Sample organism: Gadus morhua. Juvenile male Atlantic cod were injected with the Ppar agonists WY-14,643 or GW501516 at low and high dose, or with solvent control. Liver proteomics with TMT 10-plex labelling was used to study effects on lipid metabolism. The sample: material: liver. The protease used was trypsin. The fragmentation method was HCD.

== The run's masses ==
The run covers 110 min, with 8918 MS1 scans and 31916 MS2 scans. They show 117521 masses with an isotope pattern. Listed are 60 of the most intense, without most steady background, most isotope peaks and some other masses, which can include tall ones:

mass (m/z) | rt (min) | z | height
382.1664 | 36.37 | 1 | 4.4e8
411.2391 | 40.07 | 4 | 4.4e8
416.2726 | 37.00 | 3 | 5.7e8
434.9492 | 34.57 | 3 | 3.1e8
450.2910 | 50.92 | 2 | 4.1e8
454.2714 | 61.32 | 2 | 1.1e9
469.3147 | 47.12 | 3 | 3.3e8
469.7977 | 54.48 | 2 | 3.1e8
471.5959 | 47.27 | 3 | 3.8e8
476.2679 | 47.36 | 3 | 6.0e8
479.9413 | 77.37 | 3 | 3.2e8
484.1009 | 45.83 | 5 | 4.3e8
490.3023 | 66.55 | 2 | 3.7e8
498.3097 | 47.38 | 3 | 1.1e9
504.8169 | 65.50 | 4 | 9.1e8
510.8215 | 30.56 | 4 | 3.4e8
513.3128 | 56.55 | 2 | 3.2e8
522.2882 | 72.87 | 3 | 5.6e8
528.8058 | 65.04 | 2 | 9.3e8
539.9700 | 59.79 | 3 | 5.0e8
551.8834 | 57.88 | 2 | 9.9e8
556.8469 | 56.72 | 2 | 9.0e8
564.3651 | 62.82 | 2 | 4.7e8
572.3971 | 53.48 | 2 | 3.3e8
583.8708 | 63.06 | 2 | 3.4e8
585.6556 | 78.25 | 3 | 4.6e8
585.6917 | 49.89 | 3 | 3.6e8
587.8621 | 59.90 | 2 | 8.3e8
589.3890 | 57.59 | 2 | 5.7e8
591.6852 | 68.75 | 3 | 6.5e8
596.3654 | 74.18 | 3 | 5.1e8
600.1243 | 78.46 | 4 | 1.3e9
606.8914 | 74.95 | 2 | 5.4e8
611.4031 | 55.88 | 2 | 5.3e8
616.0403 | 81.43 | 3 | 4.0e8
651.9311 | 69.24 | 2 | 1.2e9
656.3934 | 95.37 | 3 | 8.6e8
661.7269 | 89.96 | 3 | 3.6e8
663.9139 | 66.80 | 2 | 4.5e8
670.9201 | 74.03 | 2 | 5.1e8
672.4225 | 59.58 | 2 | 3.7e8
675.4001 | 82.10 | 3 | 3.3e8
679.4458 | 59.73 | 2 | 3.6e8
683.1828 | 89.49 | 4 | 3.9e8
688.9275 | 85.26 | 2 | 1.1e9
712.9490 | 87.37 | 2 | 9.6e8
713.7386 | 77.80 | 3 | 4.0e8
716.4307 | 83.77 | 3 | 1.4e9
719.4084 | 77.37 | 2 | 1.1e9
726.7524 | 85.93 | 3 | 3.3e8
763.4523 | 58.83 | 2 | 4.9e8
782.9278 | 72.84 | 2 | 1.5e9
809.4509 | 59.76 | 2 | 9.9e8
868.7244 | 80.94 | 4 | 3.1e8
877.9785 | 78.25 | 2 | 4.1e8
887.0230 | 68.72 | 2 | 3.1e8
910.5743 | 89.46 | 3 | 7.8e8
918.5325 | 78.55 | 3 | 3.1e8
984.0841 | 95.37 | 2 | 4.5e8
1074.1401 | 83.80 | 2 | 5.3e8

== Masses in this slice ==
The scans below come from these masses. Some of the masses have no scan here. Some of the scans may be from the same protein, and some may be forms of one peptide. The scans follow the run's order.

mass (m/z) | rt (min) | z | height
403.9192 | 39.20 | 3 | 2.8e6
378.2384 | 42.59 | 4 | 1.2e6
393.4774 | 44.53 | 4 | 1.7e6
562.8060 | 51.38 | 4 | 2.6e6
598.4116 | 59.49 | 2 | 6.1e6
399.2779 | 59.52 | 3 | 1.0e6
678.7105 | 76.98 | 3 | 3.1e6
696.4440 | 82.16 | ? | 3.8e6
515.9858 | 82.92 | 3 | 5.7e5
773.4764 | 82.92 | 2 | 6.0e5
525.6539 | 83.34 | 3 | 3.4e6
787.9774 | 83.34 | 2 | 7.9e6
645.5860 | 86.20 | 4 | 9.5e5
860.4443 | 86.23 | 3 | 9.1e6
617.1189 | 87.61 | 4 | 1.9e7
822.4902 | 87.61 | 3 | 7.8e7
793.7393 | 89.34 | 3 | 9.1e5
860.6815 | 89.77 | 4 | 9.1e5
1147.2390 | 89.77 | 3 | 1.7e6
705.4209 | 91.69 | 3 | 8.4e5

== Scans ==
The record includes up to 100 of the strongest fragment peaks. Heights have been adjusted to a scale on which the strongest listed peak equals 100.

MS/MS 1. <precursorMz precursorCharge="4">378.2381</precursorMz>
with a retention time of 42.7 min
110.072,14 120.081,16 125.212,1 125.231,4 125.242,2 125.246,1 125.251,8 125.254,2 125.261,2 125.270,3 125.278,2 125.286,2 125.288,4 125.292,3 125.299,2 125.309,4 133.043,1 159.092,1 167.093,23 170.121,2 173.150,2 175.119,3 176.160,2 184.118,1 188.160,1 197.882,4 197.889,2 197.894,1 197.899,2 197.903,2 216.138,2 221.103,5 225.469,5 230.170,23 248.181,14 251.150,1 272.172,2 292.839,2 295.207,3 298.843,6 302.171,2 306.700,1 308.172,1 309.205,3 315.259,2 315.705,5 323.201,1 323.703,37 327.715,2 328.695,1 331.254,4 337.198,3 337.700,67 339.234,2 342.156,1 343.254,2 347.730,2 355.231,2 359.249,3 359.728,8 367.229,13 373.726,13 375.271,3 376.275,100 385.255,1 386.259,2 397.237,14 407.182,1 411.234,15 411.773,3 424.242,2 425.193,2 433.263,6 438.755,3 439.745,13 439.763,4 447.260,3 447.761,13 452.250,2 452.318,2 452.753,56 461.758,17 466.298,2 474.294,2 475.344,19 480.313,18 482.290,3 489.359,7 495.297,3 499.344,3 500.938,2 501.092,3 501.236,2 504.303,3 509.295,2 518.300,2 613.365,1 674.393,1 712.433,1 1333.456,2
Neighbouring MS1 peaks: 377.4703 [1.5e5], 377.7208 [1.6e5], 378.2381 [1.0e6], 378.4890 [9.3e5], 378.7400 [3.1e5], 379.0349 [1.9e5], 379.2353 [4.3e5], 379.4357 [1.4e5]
Leading candidate: [TMT6plex]-HLH[Carbamidomethyl]FTLVK[TMT6plex], 90%
Protein: Alpha-1,4 glucan phosphorylase (PYGL, A0A8C4YXY3)
What each peak is:
* 110.072 = imm H
* 120.081 = imm F
* 184.118 = b1++
* 225.469 = b3+++
* 230.170 = intact tag
* 308.172 = b5+++
* 328.695 = b3-H2O++
* 337.700 = b3++
* 339.234 = a1
* 342.156 = internal-H[Carbamidomethyl]F
* 359.249 = y1-NH3
* 367.229 = b1
* 376.275 = y1
* 411.234 = b4++
* 452.318 = a2
* 452.753 = b5-H2O++
* 461.758 = b5++
* 475.344 = y2
* 480.313 = b2
* 509.295 = b6-H2O++
* 518.300 = b6++
* 674.393 = b3

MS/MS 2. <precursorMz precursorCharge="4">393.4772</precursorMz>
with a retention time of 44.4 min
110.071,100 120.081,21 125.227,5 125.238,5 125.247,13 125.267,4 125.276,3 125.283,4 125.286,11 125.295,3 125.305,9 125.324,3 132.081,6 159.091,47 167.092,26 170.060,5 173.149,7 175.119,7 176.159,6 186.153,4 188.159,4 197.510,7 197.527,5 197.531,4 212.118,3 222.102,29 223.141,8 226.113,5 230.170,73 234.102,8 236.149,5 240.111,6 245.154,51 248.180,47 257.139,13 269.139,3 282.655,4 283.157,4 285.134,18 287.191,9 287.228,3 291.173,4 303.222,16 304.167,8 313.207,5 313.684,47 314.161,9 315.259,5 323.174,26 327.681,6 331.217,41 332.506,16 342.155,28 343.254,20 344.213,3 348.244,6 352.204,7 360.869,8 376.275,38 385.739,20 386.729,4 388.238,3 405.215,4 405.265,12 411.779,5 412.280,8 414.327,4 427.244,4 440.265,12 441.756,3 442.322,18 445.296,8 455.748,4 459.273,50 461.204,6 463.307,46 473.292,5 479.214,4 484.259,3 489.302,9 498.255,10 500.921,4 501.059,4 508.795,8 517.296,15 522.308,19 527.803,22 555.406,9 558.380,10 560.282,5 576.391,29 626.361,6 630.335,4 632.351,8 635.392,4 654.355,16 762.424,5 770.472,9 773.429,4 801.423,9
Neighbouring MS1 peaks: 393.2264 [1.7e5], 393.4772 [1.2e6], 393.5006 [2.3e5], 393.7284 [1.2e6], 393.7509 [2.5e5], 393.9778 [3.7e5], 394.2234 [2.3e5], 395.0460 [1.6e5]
Leading candidate: none found

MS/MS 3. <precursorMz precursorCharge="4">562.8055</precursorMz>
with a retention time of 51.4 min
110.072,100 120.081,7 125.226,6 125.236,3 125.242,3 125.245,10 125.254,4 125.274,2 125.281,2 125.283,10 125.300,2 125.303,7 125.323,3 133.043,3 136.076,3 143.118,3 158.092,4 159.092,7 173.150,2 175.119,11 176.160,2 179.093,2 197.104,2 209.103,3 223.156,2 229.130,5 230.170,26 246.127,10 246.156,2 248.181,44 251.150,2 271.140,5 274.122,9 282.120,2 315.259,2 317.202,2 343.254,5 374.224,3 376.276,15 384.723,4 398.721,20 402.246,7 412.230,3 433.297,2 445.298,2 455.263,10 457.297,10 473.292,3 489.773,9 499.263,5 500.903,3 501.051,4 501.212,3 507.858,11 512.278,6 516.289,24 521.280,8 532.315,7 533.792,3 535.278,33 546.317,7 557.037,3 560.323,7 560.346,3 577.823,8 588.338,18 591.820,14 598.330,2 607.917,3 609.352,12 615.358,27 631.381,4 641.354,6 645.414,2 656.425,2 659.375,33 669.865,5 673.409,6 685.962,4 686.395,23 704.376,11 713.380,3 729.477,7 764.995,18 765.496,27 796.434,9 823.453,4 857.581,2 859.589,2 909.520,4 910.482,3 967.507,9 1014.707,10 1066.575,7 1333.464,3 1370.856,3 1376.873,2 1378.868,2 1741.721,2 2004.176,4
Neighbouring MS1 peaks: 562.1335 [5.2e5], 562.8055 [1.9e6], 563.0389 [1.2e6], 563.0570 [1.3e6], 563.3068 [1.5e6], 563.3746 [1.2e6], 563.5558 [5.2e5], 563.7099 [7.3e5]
Leading candidate: [TMT6plex]-INMAHLC[Carbamidomethyl]IVGSHAVNGVAR, 99%
Protein: a variant or close relative of Alpha-1,4 glucan phosphorylase (PYGL, A0A8C4YXY3)
What each peak is:
* 110.072 = imm H
* 133.043 = imm C(cam)
* 158.092 = y1-NH3
* 175.119 = y1
* 209.103 = internal-AH
* 223.156 = internal-HL-CO
* 229.130 = y2-NH3
* 230.170 = intact tag
* 246.127 = internal-LC[Carbamidomethyl]-CO
* 246.156 = y2
* 251.150 = internal-HL
* 271.140 = internal-VNG
* 274.122 = internal-LC[Carbamidomethyl]
* 282.120 = internal-GSH
* 315.259 = a1
* 343.254 = b1
* 398.721 = b5++
* 402.246 = y4
* 412.230 = y8++
* 455.263 = b6++
* 457.297 = b2
* 499.263 = y5-NH3
* 516.289 = y5
* 533.792 = y11++
* 535.278 = b7++
* 560.346 = a3
* 588.338 = b3
* 591.820 = b8++
* 598.330 = y6-NH3
* 615.358 = y6
* 631.381 = a4
* 641.354 = b9++
* 659.375 = b4
* 669.865 = b10++
* 686.395 = y7
* 704.376 = b11-H2O++
* 713.380 = b11++
* 796.434 = b5
* 823.453 = y8
* 909.520 = b6
* 910.482 = y9
* 967.507 = y10
* 1066.575 = y11
Probable second peptide in the scan: [TMT6plex]-SGVSLPALK[TMT6plex]K[TMT6plex]/3 at m/z 563.04, with b2 374.224, y1 376.276, b3 473.292, b4 560.323, b5 673.409, y5 1014.707

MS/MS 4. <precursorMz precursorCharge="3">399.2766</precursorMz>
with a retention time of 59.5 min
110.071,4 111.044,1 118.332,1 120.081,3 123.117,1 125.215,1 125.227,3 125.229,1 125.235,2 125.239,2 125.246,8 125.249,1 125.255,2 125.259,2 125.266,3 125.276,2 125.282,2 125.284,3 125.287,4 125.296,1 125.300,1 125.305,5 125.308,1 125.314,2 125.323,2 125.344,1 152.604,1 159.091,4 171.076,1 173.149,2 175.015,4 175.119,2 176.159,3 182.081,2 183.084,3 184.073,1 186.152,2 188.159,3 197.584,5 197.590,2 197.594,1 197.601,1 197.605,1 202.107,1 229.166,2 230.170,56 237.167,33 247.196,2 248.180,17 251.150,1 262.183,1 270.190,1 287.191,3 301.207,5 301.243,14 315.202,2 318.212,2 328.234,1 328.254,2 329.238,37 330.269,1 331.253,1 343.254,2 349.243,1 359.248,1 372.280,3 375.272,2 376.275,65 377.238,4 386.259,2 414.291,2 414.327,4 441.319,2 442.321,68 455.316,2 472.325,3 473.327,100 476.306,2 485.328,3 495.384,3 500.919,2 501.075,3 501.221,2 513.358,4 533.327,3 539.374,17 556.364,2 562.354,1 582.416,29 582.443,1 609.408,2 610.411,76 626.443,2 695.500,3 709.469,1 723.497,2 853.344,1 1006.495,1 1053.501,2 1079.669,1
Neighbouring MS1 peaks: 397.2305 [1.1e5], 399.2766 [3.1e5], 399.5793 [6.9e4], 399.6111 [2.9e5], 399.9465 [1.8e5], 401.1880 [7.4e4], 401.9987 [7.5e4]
Leading candidate: [TMT6plex]-VLPAIPK[TMT6plex], 85% or something unlisted, 15%
Protein: Beta'-coat protein (LOC115561201, A0A8C5CLF4)
What each peak is:
* 230.170 = intact tag
* 237.167 = y2++
* 301.243 = a1
* 329.238 = b1
* 359.248 = y1-NH3
* 376.275 = y1
* 414.327 = a2
* 442.321 = b2
* 455.316 = y2-H2O
* 473.327 = y2
* 539.374 = b3
* 582.416 = a4
* 610.411 = b4
* 695.500 = a5
* 723.497 = b5

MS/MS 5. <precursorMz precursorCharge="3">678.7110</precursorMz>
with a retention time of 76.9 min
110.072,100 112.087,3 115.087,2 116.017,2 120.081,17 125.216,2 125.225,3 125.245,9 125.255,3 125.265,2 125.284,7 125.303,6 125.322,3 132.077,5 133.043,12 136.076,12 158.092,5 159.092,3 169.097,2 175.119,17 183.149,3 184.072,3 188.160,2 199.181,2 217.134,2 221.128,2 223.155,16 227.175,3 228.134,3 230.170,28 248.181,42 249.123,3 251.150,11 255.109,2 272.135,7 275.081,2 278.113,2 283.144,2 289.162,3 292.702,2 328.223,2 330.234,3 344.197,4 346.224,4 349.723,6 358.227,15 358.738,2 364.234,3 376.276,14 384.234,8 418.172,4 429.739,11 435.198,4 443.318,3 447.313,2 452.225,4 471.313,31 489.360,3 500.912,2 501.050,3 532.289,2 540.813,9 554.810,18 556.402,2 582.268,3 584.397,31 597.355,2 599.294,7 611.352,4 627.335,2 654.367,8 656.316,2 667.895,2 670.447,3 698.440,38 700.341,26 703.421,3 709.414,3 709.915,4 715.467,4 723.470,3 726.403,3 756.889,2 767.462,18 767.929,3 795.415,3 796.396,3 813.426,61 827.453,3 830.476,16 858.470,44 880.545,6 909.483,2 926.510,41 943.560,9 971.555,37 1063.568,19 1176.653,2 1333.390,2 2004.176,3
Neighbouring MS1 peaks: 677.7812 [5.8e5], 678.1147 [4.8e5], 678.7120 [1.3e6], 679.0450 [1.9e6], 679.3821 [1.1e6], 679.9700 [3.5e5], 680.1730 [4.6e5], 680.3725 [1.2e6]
Leading candidate: [TMT6plex]-QLLNC[Carbamidomethyl]LHIITFYNR, 99%
Protein: a variant or close relative of Alpha-1,4 glucan phosphorylase (PYGL, A0A8C4YXY3)
What each peak is:
* 110.072 = imm H
* 112.087 = imm R-NH3
* 120.081 = imm F
* 133.043 = imm C(cam)
* 136.076 = imm Y
* 158.092 = y1-NH3
* 175.119 = y1
* 199.181 = internal-LL-CO
* 221.128 = internal-TF-CO
* 223.155 = internal-LH-CO
* 227.175 = internal-LL
* 228.134 = internal-LN
* 230.170 = intact tag
* 249.123 = internal-TF
* 251.150 = internal-LH
* 272.135 = y2-NH3
* 275.081 = internal-NC[Carbamidomethyl]
* 278.113 = internal-YN
* 289.162 = y2
* 328.223 = internal-IIT
* 330.234 = a1
* 358.227 = b1
* 364.234 = internal-LHI
* 435.198 = y3-NH3
* 443.318 = a2
* 452.225 = y3
* 471.313 = b2
* 532.289 = y8++
* 554.810 = b7++
* 556.402 = a3
* 582.268 = y4-NH3
* 584.397 = b3
* 599.294 = y4
* 611.352 = b8++
* 667.895 = b9++
* 670.447 = a4
* 698.440 = b4
* 700.341 = y5
* 709.414 = b10-H2O++
* 709.915 = b10-H2O++ 13C
* 795.415 = y6-H2O
* 796.396 = y6-NH3
* 813.426 = y6
* 830.476 = a5
* 858.470 = b5
* 909.483 = y7-NH3
* 926.510 = y7
* 943.560 = a6
* 971.555 = b6
* 1063.568 = y8
* 1176.653 = y9

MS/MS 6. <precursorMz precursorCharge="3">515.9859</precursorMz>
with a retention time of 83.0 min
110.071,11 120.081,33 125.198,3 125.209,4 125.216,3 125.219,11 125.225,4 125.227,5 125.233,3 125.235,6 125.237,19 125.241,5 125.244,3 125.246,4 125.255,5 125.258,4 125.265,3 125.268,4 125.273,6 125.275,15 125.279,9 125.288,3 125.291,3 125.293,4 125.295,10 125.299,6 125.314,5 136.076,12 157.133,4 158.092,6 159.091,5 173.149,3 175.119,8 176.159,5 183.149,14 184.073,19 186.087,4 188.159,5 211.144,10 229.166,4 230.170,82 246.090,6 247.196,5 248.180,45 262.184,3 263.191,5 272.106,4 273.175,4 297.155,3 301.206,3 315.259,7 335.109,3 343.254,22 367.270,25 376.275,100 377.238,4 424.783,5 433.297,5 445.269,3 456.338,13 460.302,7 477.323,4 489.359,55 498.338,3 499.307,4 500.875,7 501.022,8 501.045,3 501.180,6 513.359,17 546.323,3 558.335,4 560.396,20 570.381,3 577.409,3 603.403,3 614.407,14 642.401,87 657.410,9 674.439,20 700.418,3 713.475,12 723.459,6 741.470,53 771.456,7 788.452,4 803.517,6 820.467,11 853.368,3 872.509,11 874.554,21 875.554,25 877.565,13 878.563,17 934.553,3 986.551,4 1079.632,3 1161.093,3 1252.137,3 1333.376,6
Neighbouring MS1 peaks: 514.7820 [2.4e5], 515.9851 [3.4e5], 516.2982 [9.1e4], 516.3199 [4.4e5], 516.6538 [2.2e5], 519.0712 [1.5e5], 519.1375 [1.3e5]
Leading candidate: [TMT6plex]-ILGEVMNALK[TMT6plex], 99%
Protein: PDZ and LIM domain 5b (PDLIM5, A0A8C4Z4F0)
What each peak is:
* 230.170 = intact tag
* 315.259 = a1
* 343.254 = b1
* 376.275 = y1
* 456.338 = b2
* 489.359 = y2
* 513.359 = b3
* 560.396 = y3
* 614.407 = a4
* 642.401 = b4
* 657.410 = y4-NH3
* 674.439 = y4
* 713.475 = a5
* 723.459 = b5-H2O
* 741.470 = b5
* 788.452 = y5-NH3
* 872.509 = b6
* 986.551 = b7

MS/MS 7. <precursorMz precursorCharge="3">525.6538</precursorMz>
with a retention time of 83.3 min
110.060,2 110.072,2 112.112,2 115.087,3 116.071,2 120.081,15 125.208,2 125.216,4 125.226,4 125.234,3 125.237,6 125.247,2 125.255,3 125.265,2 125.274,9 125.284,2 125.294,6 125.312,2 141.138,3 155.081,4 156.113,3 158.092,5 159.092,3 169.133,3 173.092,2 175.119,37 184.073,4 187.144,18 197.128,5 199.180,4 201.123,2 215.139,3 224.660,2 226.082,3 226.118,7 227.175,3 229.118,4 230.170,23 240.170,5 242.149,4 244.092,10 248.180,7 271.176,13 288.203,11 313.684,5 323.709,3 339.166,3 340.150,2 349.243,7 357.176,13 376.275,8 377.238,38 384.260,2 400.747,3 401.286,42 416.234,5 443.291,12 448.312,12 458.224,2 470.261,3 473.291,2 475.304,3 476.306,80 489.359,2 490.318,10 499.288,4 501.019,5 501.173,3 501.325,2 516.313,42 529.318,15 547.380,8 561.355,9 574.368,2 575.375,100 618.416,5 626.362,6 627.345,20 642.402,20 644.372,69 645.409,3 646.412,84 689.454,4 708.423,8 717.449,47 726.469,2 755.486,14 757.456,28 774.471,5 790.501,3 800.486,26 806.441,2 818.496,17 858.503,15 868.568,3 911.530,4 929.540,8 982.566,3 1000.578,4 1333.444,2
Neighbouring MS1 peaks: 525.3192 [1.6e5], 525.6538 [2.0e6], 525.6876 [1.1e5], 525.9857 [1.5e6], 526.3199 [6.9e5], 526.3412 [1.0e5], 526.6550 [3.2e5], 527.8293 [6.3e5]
Leading candidate: [TMT6plex]-FVVAATLQDIIR, 99%
Protein: Alpha-1,4 glucan phosphorylase (PYGL, A0A8C4YXY3)
What each peak is:
* 120.081 = imm F
* 155.081 = internal-AT-H2O
* 158.092 = y1-NH3
* 173.092 = internal-AT
* 175.119 = y1
* 187.144 = internal-TL-CO
* 197.128 = internal-TL-H2O
* 199.180 = internal-II-CO
* 201.123 = internal-DI-CO
* 215.139 = internal-TL
* 227.175 = internal-II
* 229.118 = internal-DI
* 230.170 = intact tag
* 242.149 = internal-LQ
* 244.092 = internal-QD
* 271.176 = y2-NH3
* 288.203 = y2
* 313.684 = y5-H2O++
* 349.243 = a1
* 357.176 = internal-LQD
* 377.238 = b1
* 384.260 = y3-NH3
* 401.286 = y3
* 448.312 = a2
* 458.224 = internal-TLQD
* 470.261 = internal-LQDI
* 476.306 = b2
* 499.288 = y4-NH3
* 516.313 = y4
* 547.380 = a3
* 575.375 = b3
* 618.416 = a4
* 626.362 = y5-H2O
* 627.345 = y5-NH3
* 644.372 = y5
* 646.412 = b4
* 689.454 = a5
* 717.449 = b5
* 757.456 = y6
* 790.501 = a6
* 800.486 = b6-H2O
* 818.496 = b6
* 858.503 = y7
* 911.530 = y8-H2O
* 929.540 = y8
* 982.566 = y9-H2O
* 1000.578 = y9

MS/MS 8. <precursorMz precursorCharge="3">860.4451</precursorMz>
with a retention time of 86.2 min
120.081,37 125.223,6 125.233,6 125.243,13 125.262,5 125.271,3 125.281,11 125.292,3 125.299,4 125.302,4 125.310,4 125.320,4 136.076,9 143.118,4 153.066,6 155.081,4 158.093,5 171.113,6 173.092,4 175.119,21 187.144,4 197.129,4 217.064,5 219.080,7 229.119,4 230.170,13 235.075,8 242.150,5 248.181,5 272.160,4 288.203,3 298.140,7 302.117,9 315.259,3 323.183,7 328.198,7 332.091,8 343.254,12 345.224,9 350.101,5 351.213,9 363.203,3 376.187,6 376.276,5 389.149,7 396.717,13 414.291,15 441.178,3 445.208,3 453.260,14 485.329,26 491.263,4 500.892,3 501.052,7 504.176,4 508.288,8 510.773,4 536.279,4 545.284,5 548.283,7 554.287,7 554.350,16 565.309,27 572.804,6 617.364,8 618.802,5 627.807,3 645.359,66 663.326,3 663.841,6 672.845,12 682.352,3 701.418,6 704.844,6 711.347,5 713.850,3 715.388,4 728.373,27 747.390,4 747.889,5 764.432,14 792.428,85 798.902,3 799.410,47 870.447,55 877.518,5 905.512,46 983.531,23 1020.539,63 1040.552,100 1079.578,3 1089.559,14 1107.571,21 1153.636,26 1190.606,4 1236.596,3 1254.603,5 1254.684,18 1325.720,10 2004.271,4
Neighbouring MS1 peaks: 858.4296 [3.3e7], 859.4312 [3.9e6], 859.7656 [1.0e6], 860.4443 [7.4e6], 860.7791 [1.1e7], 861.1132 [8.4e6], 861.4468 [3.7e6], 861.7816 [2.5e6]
Leading candidate: [TMT6plex]-LAAC[Carbamidomethyl]FLDSM[Oxidation]ATLGLAAYGYGIR, 99%
Protein: Alpha-1,4 glucan phosphorylase (PYGL, A0A8C4YXY3)
What each peak is:
* 120.081 = imm F
* 136.076 = imm Y
* 143.118 = internal-LG-CO
* 155.081 = internal-AT-H2O
* 158.093 = y1-NH3
* 171.113 = internal-LG
* 173.092 = internal-AT
* 175.119 = y1
* 217.064 = internal-SM[Oxidation]-H2O
* 219.080 = internal-M[Oxidation]A
* 229.119 = internal-LD
* 230.170 = intact tag
* 235.075 = internal-SM[Oxidation]
* 242.150 = internal-GLA
* 272.160 = internal-TLG
* 288.203 = y2
* 315.259 = a1
* 328.198 = y3-NH3
* 332.091 = internal-DSM[Oxidation]-H2O
* 343.254 = b1
* 345.224 = y3
* 350.101 = internal-DSM[Oxidation]
* 376.187 = internal-FLD
* 414.291 = b2
* 441.178 = internal-YGYG
* 485.329 = b3
* 491.263 = y4-NH3
* 508.288 = y4
* 548.283 = y5-NH3
* 565.309 = y5
* 617.364 = a4
* 645.359 = b4
* 711.347 = y6-NH3
* 728.373 = y6
* 764.432 = a5
* 792.428 = b5
* 799.410 = y7
* 870.447 = y8
* 877.518 = a6
* 905.512 = b6
* 983.531 = y9
* 1020.539 = b7
* 1040.552 = y10
* 1079.578 = a8
* 1089.559 = b8-H2O
* 1107.571 = b8
* 1153.636 = y11
* 1190.606 = b9-CH4SO
* 1236.596 = b9-H2O
* 1254.603 = b9
* 1254.684 = y12
* 1325.720 = y13

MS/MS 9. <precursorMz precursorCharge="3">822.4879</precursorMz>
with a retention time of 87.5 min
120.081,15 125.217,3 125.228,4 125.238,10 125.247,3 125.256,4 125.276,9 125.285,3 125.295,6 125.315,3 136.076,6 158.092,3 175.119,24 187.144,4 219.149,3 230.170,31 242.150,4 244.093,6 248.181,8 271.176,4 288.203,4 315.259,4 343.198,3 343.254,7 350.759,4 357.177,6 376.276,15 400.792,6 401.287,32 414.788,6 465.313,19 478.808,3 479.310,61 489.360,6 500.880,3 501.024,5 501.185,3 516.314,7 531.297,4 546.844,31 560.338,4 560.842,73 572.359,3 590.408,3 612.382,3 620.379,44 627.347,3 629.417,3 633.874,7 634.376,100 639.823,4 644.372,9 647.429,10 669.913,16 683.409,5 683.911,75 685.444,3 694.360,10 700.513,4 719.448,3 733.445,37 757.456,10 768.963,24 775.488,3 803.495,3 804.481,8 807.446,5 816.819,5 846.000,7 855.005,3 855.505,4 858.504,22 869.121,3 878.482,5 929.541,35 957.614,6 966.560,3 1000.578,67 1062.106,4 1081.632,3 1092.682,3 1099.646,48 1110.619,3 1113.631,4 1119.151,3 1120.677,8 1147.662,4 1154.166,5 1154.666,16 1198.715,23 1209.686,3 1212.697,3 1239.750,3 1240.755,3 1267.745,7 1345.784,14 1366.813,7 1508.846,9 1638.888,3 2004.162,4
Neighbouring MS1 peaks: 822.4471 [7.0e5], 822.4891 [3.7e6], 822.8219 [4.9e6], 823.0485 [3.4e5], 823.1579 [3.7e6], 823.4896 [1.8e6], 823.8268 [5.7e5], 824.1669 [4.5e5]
Against scan 7, the neutral mass is about 890.50 Da heavier. Shared peaks include scan 7's y2, y3, y4, y5, y6, y7, y8 and y9. Moved by the same mass: that scan's b1 to 1267.745 (b6 here), b2 to 1366.813 (b7 here).
Leading candidate: [TMT6plex]-LK[TMT6plex]QEYFVVAATLQDIIR, 99%
Protein: Alpha-1,4 glucan phosphorylase (PYGL, A0A8C4YXY3)
What each peak is:
* 120.081 = imm F
* 136.076 = imm Y
* 158.092 = y1-NH3
* 175.119 = y1
* 230.170 = intact tag
* 242.150 = internal-LQ
* 244.093 = internal-QD
* 271.176 = y2-NH3
* 288.203 = y2
* 315.259 = a1
* 343.198 = internal-TLQ
* 343.254 = b1
* 350.759 = b2++
* 357.177 = internal-LQD
* 401.287 = y3
* 414.788 = b3++
* 479.310 = b4++
* 516.314 = y4
* 560.842 = b5++
* 627.347 = y5-NH3
* 634.376 = b6++
* 644.372 = y5
* 683.911 = b7++
* 700.513 = b2
* 733.445 = b8++
* 757.456 = y6
* 768.963 = b9++
* 804.481 = b10++
* 816.819 = precursor-NH3+++
* 846.000 = b11-H2O++
* 855.005 = b11++
* 855.505 = b11++ 13C
* 858.504 = y7
* 929.541 = y8
* 957.614 = b4
* 1000.578 = y9
* 1062.106 = y16++
* 1081.632 = y10-H2O
* 1092.682 = a5
* 1099.646 = y10
* 1120.677 = b5
* 1198.715 = y11
* 1239.750 = a6
* 1240.755 = a6 13C
* 1267.745 = b6
* 1345.784 = y12
* 1366.813 = b7
* 1508.846 = y13

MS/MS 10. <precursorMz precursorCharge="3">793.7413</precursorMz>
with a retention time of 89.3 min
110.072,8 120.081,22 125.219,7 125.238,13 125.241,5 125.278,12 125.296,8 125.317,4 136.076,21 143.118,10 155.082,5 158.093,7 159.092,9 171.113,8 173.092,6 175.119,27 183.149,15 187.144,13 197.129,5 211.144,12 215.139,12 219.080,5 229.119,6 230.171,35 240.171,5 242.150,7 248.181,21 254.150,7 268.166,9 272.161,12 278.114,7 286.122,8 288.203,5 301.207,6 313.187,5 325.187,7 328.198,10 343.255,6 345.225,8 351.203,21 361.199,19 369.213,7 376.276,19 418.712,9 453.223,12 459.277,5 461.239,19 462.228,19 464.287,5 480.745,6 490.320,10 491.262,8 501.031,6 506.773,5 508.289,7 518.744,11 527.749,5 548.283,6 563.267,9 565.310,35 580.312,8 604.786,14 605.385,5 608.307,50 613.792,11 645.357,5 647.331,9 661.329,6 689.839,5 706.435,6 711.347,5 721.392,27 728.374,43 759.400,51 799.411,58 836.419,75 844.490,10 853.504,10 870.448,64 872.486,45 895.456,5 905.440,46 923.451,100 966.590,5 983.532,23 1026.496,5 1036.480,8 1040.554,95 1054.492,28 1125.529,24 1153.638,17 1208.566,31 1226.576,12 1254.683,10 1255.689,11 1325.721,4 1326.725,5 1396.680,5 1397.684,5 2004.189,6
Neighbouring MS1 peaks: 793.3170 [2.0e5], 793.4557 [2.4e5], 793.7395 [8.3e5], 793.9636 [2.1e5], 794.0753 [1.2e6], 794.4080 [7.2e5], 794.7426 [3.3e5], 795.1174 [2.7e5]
Relative to scan 8, this peptide measures about 200.11 Da lighter. The peaks in common include scan 8's y6, y7, y8, y9, y10, y11, y12 and y13. Moved by the same mass: scan 8's b9 to 1054.492 (b7 here).
Leading candidate: [TMT6plex]-AC[Carbamidomethyl]FLDSMATLGLAAYGYGIR, 99%
Protein: Alpha-1,4 glucan phosphorylase (PYGL, A0A8C4YXY3)
What each peak is:
* 120.081 = imm F
* 136.076 = imm Y
* 143.118 = internal-LG-CO
* 155.082 = internal-AT-H2O
* 158.093 = y1-NH3
* 171.113 = internal-LG
* 173.092 = internal-AT
* 175.119 = y1
* 187.144 = internal-TL-CO
* 197.129 = internal-TL-H2O
* 215.139 = internal-TL
* 219.080 = internal-SM
* 229.119 = internal-LD
* 230.171 = intact tag
* 242.150 = internal-GLA
* 254.150 = internal-TLG-H2O
* 272.161 = internal-TLG
* 278.114 = internal-GYG
* 288.203 = y2
* 301.207 = b1
* 313.187 = internal-GLAA
* 328.198 = y3-NH3
* 345.225 = y3
* 461.239 = b2
* 491.262 = y4-NH3
* 508.289 = y4
* 548.283 = y5-NH3
* 565.310 = y5
* 580.312 = a3
* 608.307 = b3
* 711.347 = y6-NH3
* 721.392 = b4
* 728.374 = y6
* 799.411 = y7
* 836.419 = b5
* 870.448 = y8
* 895.456 = a6
* 905.440 = b6-H2O
* 923.451 = b6
* 983.532 = y9
* 1026.496 = a7
* 1036.480 = b7-H2O
* 1040.554 = y10
* 1054.492 = b7
* 1125.529 = b8
* 1153.638 = y11
* 1208.566 = b9-H2O
* 1226.576 = b9
* 1254.683 = y12
* 1255.689 = y12 13C
* 1325.721 = y13
* 1326.725 = y13 13C
* 1396.680 = b11
* 1397.684 = b11 13C

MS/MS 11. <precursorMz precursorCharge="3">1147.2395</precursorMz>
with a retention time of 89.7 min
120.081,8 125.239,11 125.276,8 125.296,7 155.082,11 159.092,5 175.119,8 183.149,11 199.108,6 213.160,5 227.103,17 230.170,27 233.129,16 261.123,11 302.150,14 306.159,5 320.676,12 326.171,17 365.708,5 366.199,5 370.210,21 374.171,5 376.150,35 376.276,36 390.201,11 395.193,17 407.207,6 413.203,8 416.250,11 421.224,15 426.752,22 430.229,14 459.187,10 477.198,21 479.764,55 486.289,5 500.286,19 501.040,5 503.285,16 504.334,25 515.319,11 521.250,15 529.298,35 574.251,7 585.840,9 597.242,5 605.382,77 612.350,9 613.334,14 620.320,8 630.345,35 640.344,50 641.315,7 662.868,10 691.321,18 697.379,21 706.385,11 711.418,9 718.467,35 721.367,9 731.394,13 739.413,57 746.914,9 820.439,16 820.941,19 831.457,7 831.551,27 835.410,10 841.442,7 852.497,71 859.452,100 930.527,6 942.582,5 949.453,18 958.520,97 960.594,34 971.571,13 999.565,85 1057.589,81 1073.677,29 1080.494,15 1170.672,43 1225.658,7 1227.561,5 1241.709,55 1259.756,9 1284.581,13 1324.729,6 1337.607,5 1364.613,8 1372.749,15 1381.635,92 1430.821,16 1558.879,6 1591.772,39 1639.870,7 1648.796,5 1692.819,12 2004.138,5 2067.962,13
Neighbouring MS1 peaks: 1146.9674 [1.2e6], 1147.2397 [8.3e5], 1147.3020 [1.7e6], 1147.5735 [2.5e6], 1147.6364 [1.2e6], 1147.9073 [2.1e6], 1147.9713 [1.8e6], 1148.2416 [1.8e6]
Leading candidate: [TMT6plex]-WVDTQVVLAMPYDTPIPGFMNNTVNTMR, 99%
Protein: Alpha-1,4 glucan phosphorylase (PYGL, A0A8C4YXY3)
What each peak is:
* 120.081 = imm F
* 159.092 = imm W
* 175.119 = y1
* 230.170 = intact tag
* 302.150 = y5-NH3++
* 306.159 = y2
* 376.150 = internal-PYD
* 407.207 = y3
* 416.250 = b1
* 477.198 = internal-PYDT
* 515.319 = b2
* 521.250 = y4
* 574.251 = internal-PYDTP
* 620.320 = y5
* 630.345 = b3
* 691.321 = y12++
* 721.367 = y6
* 731.394 = b4
* 831.457 = a5
* 835.410 = y7
* 841.442 = b5-H2O
* 859.452 = b5
* 930.527 = a6
* 949.453 = y8
* 958.520 = b6
* 1057.589 = b7
* 1080.494 = y9
* 1170.672 = b8
* 1227.561 = y10
* 1241.709 = b9
* 1284.581 = y11
* 1364.613 = y12-NH3
* 1372.749 = b10
* 1381.635 = y12
* 1591.772 = y14
* 1692.819 = y15
* 2067.962 = y18

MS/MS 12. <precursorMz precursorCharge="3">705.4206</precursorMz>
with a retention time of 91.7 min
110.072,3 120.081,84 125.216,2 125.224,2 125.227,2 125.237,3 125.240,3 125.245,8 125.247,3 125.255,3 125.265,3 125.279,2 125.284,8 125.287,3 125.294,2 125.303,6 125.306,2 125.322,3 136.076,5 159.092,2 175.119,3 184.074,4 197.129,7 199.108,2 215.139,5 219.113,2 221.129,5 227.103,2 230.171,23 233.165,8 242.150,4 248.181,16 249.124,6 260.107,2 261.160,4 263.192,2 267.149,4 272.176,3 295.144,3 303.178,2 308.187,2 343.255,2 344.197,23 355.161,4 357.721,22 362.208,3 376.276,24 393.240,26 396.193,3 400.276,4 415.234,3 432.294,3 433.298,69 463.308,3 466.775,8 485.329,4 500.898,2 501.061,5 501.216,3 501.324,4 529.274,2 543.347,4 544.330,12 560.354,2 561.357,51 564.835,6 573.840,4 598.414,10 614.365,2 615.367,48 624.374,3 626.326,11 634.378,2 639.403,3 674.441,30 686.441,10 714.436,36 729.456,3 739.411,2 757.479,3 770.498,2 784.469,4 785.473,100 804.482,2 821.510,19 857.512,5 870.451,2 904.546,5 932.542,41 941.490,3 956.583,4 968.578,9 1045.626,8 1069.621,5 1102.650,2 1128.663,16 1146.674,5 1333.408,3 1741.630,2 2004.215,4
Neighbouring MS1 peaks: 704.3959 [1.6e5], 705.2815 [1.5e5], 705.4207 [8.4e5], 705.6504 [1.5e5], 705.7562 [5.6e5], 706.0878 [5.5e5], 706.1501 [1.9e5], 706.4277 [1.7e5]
Leading candidate: [TMT6plex]-GLTNVAFLTFFLQGK[TMT6plex], 99%
Protein: Beta'-coat protein (LOC115561201, A0A8C5CLF4)
What each peak is:
* 120.081 = imm F
* 197.129 = internal-LT-H2O
* 215.139 = internal-LT
* 219.113 = internal-AF
* 221.129 = internal-TF-CO
* 230.171 = intact tag
* 233.165 = internal-FL-CO
* 242.150 = internal-LQ
* 249.124 = internal-TF
* 261.160 = internal-FL
* 267.149 = internal-FF-CO
* 295.144 = internal-FF
* 344.197 = internal-FLT-H2O
* 362.208 = internal-FLT
* 376.276 = y1
* 396.193 = internal-TFF
* 400.276 = b2
* 433.298 = y2
* 501.324 = b3
* 543.347 = y3-H2O
* 544.330 = y3-NH3
* 561.357 = y3
* 615.367 = b4
* 674.441 = y4
* 686.441 = a5
* 714.436 = b5
* 757.479 = a6
* 785.473 = b6
* 804.482 = y5-NH3
* 821.510 = y5
* 904.546 = a7
* 932.542 = b7
* 968.578 = y6
* 1045.626 = b8
* 1069.621 = y7
* 1128.663 = b9-H2O
* 1146.674 = b9
Probable second peptide in the scan: [TMT6plex]-AALIMQVLQLTPEQIAMLPPEQR/4 at m/z 705.65, with y1 175.119, y2 303.178, b3 485.329, y4 529.274, b4 598.414, y5 626.326, b5 729.456, y6 739.411, b6 857.512, y7 870.451, y8 941.490, b7 956.583

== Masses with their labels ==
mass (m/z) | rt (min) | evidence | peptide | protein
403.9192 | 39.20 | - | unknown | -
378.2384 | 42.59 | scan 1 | [TMT6plex]-HLH[Carbamidomethyl]FTLVK[TMT6plex] | PYGL
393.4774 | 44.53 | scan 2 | unknown | -
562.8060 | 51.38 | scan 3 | [TMT6plex]-INMAHLC[Carbamidomethyl]IVGSHAVNGVAR | a variant or close relative of PYGL
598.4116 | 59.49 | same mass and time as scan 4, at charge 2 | [TMT6plex]-VLPAIPK[TMT6plex] | Beta'-coat protein (A0A8C5CLF4)
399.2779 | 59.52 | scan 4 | [TMT6plex]-VLPAIPK[TMT6plex] | Beta'-coat protein (A0A8C5CLF4)
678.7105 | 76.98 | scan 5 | [TMT6plex]-QLLNC[Carbamidomethyl]LHIITFYNR | a variant or close relative of PYGL
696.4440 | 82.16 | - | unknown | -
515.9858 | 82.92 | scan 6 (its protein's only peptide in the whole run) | [TMT6plex]-ILGEVMNALK[TMT6plex] | PDLIM5 (rests on one peptide)
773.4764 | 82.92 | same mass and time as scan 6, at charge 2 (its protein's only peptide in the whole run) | [TMT6plex]-ILGEVMNALK[TMT6plex] | PDLIM5 (rests on one peptide)
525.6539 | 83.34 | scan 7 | [TMT6plex]-FVVAATLQDIIR | PYGL
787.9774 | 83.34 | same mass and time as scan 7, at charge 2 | [TMT6plex]-FVVAATLQDIIR | PYGL
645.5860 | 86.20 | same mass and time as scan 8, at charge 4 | [TMT6plex]-LAAC[Carbamidomethyl]FLDSM[Oxidation]ATLGLAAYGYGIR | PYGL
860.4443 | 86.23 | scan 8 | [TMT6plex]-LAAC[Carbamidomethyl]FLDSM[Oxidation]ATLGLAAYGYGIR | PYGL
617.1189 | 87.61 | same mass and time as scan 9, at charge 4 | [TMT6plex]-LK[TMT6plex]QEYFVVAATLQDIIR | PYGL
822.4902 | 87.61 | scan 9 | [TMT6plex]-LK[TMT6plex]QEYFVVAATLQDIIR | PYGL
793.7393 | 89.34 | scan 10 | [TMT6plex]-AC[Carbamidomethyl]FLDSMATLGLAAYGYGIR | PYGL
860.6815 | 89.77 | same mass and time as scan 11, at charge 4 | [TMT6plex]-WVDTQVVLAMPYDTPIPGFMNNTVNTMR | PYGL
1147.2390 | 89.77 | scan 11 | [TMT6plex]-WVDTQVVLAMPYDTPIPGFMNNTVNTMR | PYGL
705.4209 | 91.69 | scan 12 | [TMT6plex]-GLTNVAFLTFFLQGK[TMT6plex] | Beta'-coat protein (A0A8C5CLF4)

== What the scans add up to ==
- Scans 1, 3, 5, 7, 8, 9, 10 and 11: 8 peptides of Alpha-1,4 glucan phosphorylase (PYGL, A0A8C4YXY3) or of its close relatives.
- Scans 4 and 12: 2 peptides of Beta'-coat protein (LOC115561201, A0A8C5CLF4). These scans cover residues 609-615 and 723-737 of its 1133 residues.